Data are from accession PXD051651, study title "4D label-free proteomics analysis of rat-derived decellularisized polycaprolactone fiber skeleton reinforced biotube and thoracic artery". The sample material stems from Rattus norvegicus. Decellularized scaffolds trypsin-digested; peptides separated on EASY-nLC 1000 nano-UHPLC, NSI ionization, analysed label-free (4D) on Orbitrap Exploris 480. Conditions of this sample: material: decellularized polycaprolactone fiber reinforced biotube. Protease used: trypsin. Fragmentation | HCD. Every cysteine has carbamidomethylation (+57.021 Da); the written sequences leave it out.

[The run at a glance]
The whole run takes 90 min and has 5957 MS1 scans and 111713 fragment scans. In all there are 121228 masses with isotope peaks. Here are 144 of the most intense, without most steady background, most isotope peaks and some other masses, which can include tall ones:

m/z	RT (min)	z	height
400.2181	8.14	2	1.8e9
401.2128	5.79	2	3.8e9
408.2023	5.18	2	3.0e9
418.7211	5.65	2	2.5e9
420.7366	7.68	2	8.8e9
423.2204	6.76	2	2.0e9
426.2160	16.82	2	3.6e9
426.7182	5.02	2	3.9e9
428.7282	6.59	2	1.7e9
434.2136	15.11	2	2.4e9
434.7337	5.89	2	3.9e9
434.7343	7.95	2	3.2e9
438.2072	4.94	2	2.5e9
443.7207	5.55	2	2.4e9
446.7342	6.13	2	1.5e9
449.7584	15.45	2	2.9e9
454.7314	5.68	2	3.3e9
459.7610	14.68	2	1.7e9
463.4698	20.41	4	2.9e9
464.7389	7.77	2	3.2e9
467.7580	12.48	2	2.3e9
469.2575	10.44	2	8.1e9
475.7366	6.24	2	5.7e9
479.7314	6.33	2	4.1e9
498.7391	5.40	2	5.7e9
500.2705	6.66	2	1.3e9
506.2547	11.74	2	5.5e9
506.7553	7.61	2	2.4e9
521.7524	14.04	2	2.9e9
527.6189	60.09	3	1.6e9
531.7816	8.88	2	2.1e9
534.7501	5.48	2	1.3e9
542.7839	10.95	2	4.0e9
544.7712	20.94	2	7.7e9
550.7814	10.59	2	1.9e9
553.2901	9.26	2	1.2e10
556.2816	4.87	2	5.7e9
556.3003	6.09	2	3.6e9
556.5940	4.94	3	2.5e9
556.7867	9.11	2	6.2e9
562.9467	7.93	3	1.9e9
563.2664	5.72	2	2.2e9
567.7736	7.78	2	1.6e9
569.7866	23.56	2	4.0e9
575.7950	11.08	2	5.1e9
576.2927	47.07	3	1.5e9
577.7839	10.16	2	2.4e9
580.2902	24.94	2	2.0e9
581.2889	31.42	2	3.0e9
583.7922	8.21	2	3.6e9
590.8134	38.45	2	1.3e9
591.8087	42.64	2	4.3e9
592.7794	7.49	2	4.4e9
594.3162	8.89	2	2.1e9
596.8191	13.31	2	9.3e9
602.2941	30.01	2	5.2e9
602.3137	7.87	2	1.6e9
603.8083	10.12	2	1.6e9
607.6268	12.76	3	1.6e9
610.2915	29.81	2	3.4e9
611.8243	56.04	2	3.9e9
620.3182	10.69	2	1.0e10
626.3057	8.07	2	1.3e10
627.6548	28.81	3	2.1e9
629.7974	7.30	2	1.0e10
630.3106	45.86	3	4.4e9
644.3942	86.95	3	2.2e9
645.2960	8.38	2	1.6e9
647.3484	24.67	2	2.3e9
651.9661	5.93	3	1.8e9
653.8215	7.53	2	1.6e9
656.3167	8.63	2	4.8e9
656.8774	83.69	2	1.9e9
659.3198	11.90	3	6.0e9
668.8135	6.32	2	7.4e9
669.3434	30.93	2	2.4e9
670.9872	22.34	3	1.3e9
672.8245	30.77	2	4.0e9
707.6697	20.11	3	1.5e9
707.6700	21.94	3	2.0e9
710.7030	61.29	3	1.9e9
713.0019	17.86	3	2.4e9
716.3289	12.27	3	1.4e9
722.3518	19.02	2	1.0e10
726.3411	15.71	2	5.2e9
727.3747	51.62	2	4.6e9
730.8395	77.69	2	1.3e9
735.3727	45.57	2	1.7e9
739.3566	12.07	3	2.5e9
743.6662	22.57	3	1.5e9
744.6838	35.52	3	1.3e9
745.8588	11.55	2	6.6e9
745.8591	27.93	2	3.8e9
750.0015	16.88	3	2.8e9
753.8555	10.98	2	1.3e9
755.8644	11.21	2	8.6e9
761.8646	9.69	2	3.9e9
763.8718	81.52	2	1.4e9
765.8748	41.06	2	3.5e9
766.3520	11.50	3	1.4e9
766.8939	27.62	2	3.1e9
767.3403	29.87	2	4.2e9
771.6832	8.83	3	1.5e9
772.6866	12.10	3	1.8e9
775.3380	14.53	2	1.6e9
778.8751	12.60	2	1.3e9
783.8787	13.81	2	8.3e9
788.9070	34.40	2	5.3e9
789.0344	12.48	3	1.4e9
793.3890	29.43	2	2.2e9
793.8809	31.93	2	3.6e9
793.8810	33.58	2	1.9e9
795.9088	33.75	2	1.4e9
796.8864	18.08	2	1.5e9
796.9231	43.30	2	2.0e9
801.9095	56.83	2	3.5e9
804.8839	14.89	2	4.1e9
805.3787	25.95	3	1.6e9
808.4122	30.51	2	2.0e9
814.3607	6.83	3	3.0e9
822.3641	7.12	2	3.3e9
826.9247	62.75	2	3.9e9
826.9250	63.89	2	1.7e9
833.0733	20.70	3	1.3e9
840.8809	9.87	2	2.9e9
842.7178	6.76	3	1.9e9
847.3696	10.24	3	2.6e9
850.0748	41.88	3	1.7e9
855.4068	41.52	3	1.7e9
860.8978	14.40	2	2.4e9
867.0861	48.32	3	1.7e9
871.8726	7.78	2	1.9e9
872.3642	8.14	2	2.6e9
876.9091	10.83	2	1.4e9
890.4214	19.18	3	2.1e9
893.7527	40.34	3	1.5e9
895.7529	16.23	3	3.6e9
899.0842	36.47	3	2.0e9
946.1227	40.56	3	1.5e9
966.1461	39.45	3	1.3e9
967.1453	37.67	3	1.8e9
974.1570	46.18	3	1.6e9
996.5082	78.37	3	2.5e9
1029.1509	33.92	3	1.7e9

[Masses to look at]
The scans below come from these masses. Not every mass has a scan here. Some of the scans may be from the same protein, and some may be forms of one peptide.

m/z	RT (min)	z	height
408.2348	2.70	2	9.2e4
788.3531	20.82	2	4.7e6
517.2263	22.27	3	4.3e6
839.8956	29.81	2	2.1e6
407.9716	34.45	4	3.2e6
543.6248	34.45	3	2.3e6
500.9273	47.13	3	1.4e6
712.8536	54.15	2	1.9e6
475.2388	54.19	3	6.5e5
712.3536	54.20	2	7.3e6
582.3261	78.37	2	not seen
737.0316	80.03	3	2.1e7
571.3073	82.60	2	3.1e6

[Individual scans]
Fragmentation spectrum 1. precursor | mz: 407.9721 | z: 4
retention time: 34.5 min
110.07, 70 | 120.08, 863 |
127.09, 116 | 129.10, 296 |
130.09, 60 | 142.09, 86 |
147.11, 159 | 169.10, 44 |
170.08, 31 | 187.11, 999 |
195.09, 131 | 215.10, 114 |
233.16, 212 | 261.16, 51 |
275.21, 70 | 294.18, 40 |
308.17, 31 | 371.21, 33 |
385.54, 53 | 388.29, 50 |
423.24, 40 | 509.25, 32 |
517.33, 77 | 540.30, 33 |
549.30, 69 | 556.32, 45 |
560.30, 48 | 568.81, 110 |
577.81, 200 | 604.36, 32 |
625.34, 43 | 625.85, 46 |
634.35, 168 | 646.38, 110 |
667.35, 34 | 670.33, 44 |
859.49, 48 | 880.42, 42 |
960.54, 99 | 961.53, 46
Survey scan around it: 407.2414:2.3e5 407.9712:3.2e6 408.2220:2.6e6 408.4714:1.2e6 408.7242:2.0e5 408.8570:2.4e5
Proposed peptide: DVFLGHTNVEEIKK (confidence 0.99)
Protein: Complement C1r subcomponent (C1r, B5DEH7)
What each peak is: {"110.07": "immonium H", "120.08": "immonium F", "129.10": "y1-H2O", "130.09": "y1-NH3", "147.11": "y1", "187.11": "a2", "195.09": "GH internal", "215.10": "b2", "233.16": "FL-CO internal", "261.16": "FL internal", "275.21": "y2", "308.17": "LGH internal", "385.54": "y10+++", "388.29": "y3", "423.24": "y11+++", "517.33": "y4", "540.30": "y9-H2O++", "549.30": "y9++", "568.81": "y10-H2O++", "577.81": "y10++", "625.34": "y11-H2O++", "634.35": "y11++", "646.38": "y5", "859.49": "y7", "960.54": "y8"}

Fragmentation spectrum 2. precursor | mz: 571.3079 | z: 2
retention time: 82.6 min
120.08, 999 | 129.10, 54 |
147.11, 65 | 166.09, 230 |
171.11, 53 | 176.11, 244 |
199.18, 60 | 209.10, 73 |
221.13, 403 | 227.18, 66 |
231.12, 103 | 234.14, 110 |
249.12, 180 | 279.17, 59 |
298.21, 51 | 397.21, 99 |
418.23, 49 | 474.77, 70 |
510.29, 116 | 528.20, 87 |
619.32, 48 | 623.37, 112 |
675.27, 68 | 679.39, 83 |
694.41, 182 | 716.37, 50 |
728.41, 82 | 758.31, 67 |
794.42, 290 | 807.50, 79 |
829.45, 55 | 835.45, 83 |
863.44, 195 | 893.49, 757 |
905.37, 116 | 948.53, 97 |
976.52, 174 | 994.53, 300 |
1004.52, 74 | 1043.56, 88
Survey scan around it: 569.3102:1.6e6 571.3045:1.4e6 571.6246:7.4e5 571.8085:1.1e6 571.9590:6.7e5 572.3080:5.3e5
Proposed peptide: FTVDRPFLF (confidence 0.99)
Protein: Heparin cofactor 2 (Serpind1, Q64268)
What each peak is: {"120.08": "immonium F", "166.09": "y1", "221.13": "a2", "231.12": "b2-H2O", "249.12": "b2", "279.17": "y2", "619.32": "b5", "679.39": "y5", "716.37": "b6", "794.42": "y6", "835.45": "a7", "863.44": "b7", "893.49": "y7", "948.53": "a8", "976.52": "b8", "994.53": "y8"}

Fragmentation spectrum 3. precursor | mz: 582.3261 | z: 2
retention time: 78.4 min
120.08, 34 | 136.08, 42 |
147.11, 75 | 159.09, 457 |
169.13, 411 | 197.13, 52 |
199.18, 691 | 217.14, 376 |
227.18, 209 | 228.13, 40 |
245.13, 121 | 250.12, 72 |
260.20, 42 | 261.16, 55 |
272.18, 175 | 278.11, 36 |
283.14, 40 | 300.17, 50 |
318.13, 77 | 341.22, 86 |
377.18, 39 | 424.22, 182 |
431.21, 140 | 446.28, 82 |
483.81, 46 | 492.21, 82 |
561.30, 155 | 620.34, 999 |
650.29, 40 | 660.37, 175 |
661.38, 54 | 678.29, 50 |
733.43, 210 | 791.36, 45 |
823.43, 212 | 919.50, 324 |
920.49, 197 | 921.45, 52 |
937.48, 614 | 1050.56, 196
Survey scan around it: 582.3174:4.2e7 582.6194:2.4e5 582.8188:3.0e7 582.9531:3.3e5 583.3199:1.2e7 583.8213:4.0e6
Proposed peptide: LLNYVDWIK (confidence 0.99)
Protein: Complement C1r subcomponent (C1r, B5DEH7)
What each peak is: {"136.08": "immonium Y", "147.11": "y1", "159.09": "immonium W", "199.18": "a2", "227.18": "b2", "228.13": "LN internal", "250.12": "NY-CO internal", "260.20": "y2", "272.18": "WI-CO internal", "278.11": "NY internal", "300.17": "WI internal", "341.22": "b3", "377.18": "NYV internal", "446.28": "y3", "492.21": "NYVD internal", "561.30": "y4", "660.37": "y5", "823.43": "y6", "937.48": "y7", "1050.56": "y8"}
Apparently also in the isolation window: LMWIPVYGGK, charge 2, m/z 582.32; its peaks: b2 245.13, y3 261.16, y4 424.22, b3 431.21, y6 620.34, y7 733.43, y8 919.50

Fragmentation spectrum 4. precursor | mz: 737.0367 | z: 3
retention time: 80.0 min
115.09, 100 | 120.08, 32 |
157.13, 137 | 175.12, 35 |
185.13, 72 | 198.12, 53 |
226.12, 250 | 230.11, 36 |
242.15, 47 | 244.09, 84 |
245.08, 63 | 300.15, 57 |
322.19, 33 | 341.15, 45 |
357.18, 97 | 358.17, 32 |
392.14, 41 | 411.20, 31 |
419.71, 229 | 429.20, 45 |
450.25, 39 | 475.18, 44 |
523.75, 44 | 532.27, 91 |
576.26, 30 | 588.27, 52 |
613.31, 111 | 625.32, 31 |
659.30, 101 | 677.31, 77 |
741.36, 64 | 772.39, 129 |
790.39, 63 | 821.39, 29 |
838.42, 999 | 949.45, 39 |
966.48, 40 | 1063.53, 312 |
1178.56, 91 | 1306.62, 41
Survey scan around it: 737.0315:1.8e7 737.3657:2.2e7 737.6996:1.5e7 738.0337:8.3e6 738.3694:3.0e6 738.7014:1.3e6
Proposed peptide: ALDEFTIIQDPQPQYQFR (confidence 0.99)
Protein: Complement C1r subcomponent (C1r, B5DEH7)
What each peak is: {"120.08": "immonium F", "157.13": "a2", "175.12": "y1", "185.13": "b2", "198.12": "PQ-CO internal", "226.12": "PQ internal", "242.15": "IQ internal", "244.09": "QD internal", "245.08": "DE internal", "300.15": "b3", "322.19": "y2", "341.15": "QDP internal", "357.18": "IQD internal", "392.14": "DEF internal", "411.20": "y6-NH3++", "419.71": "y6++", "429.20": "b4", "450.25": "y3", "523.75": "y8-NH3++", "532.27": "y8++", "576.26": "b5", "613.31": "y4", "659.30": "b6-H2O", "677.31": "b6", "741.36": "y5", "772.39": "b7-H2O", "790.39": "b7", "821.39": "y6-NH3", "838.42": "y6", "949.45": "y7-NH3", "966.48": "y7", "1063.53": "y8", "1178.56": "y9", "1306.62": "y10"}

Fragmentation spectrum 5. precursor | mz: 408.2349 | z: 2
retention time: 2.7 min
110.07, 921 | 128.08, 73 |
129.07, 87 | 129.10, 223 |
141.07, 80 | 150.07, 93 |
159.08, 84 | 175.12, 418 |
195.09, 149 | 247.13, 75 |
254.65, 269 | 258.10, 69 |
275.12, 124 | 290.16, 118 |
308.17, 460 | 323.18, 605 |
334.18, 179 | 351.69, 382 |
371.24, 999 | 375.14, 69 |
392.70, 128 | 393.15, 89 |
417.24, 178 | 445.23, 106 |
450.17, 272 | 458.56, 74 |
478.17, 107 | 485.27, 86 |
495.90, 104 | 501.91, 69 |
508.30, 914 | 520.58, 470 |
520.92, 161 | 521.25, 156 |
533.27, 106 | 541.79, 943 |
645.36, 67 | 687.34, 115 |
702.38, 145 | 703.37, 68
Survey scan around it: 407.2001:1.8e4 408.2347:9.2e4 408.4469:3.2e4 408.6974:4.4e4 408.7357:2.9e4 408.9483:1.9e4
Proposed peptide: LGHHPVR (confidence 0.98)
Protein: Complement C1r subcomponent (C1r, B5DEH7)
What each peak is: {"110.07": "immonium H", "175.12": "y1", "195.09": "GH internal", "247.13": "HH-CO internal", "254.65": "y4++", "275.12": "HH internal", "290.16": "b3-H2O", "308.17": "b3", "323.18": "y5++", "351.69": "y6++", "371.24": "y3", "417.24": "a4", "445.23": "b4", "508.30": "y4", "645.36": "y5", "702.38": "y6"}

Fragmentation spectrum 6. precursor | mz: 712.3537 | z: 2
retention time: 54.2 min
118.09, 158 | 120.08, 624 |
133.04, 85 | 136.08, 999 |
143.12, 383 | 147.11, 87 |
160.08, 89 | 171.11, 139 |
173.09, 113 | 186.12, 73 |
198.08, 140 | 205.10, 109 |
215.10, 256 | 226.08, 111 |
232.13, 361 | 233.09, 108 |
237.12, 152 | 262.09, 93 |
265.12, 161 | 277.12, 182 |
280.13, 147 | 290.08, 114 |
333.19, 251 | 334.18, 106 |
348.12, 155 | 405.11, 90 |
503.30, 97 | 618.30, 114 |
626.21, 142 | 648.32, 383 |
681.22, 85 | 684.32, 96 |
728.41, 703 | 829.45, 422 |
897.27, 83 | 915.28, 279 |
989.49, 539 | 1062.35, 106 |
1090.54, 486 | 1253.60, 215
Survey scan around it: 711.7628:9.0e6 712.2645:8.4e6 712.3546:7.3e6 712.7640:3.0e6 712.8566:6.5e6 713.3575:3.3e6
Proposed peptide: GIYTCTPQGIWK (confidence 0.99)
Protein: Complement C1r subcomponent (C1r, B5DEH7)
What each peak is: {"133.04": "immonium C(cam)", "136.08": "immonium Y", "143.12": "a2", "147.11": "y1", "171.11": "b2", "237.12": "YT-CO internal", "262.09": "TC internal", "265.12": "YT internal", "333.19": "y2", "334.18": "b3", "503.30": "y4", "618.30": "y10-H2O++", "728.41": "y6", "829.45": "y7", "989.49": "y8", "1090.54": "y9", "1253.60": "y10"}
Apparently also in the isolation window: MTDYDCEFENV, charge 2, m/z 711.76; its peaks: y1 118.09, y2 232.13, b2 233.09, b3 348.12, b5 626.21, b7 915.28, b8 1062.35

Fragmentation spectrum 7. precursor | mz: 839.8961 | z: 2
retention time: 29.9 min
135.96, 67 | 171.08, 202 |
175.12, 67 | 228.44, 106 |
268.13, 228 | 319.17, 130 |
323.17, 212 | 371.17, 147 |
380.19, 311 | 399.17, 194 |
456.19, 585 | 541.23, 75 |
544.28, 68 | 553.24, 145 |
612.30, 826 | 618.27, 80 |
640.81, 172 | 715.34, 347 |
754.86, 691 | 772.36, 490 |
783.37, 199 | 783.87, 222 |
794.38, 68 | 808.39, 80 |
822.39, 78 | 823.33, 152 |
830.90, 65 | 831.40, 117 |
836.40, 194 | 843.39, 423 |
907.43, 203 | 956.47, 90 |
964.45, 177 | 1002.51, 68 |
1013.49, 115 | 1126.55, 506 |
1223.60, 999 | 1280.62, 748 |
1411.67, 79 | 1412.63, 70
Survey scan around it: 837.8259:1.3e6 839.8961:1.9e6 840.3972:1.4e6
Proposed peptide: unassigned

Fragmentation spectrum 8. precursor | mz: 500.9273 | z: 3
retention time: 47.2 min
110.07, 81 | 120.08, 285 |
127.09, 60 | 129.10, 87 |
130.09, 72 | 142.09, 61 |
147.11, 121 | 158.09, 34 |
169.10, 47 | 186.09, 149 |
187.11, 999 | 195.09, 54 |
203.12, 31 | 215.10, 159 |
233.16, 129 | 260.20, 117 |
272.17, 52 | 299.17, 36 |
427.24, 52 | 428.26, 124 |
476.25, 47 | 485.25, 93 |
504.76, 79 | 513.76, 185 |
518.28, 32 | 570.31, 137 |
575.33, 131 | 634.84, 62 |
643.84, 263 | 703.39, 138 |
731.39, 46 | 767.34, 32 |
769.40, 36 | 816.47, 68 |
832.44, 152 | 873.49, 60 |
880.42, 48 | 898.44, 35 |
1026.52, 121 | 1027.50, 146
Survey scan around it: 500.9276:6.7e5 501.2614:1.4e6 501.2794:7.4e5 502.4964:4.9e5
Against scan 1, this peptide measures about 128.10 Da lighter. Shared peaks include scan 1's b2 and y1. Moved by the same mass, divided by the ion's charge: scan 1's y3 to 260.20 (y2 here), y5 to 518.28 (y4 here), y7 to 731.39 (y6 here), y8 to 832.44 (y7 here), y9++ to 485.25 (y8++ here).
Proposed peptide: DVFLGHTNVEEIK (confidence 0.99)
Protein: Complement C1r subcomponent (C1r, B5DEH7)
What each peak is: {"110.07": "immonium H", "120.08": "immonium F", "129.10": "y1-H2O", "130.09": "y1-NH3", "147.11": "y1", "187.11": "a2", "195.09": "GH internal", "215.10": "b2", "260.20": "y2", "476.25": "y8-H2O++", "485.25": "y8++", "504.76": "y9-H2O++", "513.76": "y9++", "518.28": "y4", "570.31": "y10++", "634.84": "y11-H2O++", "643.84": "y11++", "731.39": "y6", "832.44": "y7", "1026.52": "y9"}

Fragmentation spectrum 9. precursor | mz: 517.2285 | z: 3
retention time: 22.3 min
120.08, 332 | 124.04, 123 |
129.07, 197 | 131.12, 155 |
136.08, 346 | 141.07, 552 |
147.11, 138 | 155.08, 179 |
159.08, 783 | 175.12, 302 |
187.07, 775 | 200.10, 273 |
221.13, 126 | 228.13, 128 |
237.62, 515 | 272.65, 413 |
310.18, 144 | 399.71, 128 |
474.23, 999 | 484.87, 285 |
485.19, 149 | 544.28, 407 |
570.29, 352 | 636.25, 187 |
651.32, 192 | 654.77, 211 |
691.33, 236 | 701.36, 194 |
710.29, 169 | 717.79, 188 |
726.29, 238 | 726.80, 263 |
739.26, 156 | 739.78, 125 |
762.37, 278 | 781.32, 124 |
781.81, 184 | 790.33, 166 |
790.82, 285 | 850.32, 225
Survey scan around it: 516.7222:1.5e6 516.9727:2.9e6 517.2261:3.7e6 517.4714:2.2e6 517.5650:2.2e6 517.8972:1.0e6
Proposed peptide: IQYYCHDPYYK (confidence 0.90)
Protein: Complement C1r subcomponent (C1r, B5DEH7)
What each peak is: {"136.08": "immonium Y", "147.11": "y1", "310.18": "y2", "570.29": "y4", "654.77": "y9++", "710.29": "b5-H2O"}

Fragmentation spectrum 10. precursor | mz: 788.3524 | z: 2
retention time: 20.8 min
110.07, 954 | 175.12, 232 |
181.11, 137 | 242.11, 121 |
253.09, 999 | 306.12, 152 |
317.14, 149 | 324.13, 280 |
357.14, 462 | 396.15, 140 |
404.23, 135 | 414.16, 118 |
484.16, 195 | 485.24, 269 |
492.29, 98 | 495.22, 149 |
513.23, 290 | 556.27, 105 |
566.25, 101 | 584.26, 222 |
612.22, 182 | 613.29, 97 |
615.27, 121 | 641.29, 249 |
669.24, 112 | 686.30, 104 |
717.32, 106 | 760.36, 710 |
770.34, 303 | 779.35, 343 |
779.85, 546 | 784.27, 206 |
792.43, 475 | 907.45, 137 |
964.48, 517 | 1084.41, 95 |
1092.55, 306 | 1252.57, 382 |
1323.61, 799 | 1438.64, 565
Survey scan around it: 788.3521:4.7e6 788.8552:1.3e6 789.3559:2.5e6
Proposed peptide: HDACQGDSGGVFAVR (confidence 0.99)
Protein: Complement C1r subcomponent (C1r, B5DEH7)
What each peak is: {"110.07": "immonium H", "175.12": "y1", "253.09": "b2", "306.12": "b3-H2O", "324.13": "b3", "484.16": "b4", "492.29": "y4", "612.22": "b5", "669.24": "b6", "779.35": "prec-H2O++", "779.85": "prec-H2O++ iso1", "784.27": "b7", "792.43": "y8", "907.45": "y9", "964.48": "y10", "1084.41": "b11", "1092.55": "y11", "1252.57": "y12", "1323.61": "y13", "1438.64": "y14"}

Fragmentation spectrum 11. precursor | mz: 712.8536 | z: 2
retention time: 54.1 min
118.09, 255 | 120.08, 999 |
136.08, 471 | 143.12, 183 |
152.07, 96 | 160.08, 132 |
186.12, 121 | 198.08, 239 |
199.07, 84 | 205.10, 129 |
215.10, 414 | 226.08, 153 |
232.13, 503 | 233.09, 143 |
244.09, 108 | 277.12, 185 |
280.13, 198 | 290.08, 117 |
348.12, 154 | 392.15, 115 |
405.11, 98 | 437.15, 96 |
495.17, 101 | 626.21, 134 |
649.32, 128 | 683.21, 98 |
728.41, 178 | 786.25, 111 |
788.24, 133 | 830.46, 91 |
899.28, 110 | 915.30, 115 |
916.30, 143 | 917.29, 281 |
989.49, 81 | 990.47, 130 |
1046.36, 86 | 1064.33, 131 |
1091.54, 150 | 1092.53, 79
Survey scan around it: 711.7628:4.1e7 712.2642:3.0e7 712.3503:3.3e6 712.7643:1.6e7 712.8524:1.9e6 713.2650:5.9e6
Proposed peptide: GIYTCTPQGIWK isolated at M+1 (confidence 0.40)
Protein: Complement C1r subcomponent (C1r, B5DEH7), if the peptide is right
What each peak is: {"136.08": "immonium Y", "143.12": "a2", "728.41": "y6", "989.49": "y8", "1091.54": "b10"}

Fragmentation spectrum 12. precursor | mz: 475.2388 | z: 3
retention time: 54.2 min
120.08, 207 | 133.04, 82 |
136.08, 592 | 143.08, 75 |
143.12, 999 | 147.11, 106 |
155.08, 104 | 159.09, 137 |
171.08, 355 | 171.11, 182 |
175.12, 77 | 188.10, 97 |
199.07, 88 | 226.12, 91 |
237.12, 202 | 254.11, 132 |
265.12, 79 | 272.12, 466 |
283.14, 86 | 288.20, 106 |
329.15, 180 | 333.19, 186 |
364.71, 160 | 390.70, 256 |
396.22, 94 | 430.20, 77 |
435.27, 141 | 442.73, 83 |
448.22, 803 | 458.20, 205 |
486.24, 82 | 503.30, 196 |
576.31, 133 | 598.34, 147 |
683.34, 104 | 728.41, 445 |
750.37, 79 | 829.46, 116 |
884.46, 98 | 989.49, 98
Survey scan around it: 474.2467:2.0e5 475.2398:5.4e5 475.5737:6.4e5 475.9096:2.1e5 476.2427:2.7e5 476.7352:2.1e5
Same neutral mass as scan 6, at another charge and at about the same time. The peaks in common include scan 6's b2, y1, y2, y4, y6, y7 and y8.
Proposed peptide: GIYTCTPQGIWK (confidence 0.99)
Protein: Complement C1r subcomponent (C1r, B5DEH7)
What each peak is: {"133.04": "immonium C(cam)", "136.08": "immonium Y", "143.12": "a2", "147.11": "y1", "159.09": "immonium W", "171.11": "b2", "226.12": "PQ internal", "237.12": "YT-CO internal", "265.12": "YT internal", "283.14": "PQG internal", "333.19": "y2", "364.71": "y6++", "396.22": "PQGI internal", "486.24": "y8-H2O++", "503.30": "y4", "728.41": "y6", "829.46": "y7", "989.49": "y8"}

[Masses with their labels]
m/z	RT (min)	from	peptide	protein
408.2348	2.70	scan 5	LGHHPVR	C1r
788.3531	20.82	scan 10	HDACQGDSGGVFAVR	C1r
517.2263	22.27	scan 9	IQYYCHDPYYK	C1r
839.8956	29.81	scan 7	unlabelled	-
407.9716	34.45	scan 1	DVFLGHTNVEEIKK	C1r
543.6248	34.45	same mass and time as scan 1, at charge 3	DVFLGHTNVEEIKK	C1r
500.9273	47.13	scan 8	DVFLGHTNVEEIK	C1r
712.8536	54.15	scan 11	GIYTCTPQGIWK isolated at M+1 (only a guess)	C1r, if the peptide is right
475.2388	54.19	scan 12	GIYTCTPQGIWK	C1r
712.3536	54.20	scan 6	GIYTCTPQGIWK	C1r
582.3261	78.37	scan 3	LLNYVDWIK	C1r
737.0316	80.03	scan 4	ALDEFTIIQDPQPQYQFR	C1r
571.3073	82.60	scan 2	FTVDRPFLF	Serpind1

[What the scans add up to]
- Scans 1, 3, 4, 5, 6, 8, 9, 10 and 12: 8 peptides of Complement C1r subcomponent (C1r, B5DEH7). These scans cover residues 314-331, 402-412, 425-436, 520-540, 649-663 and 692-700 of its 707 residues. Scan 11 may belong here too.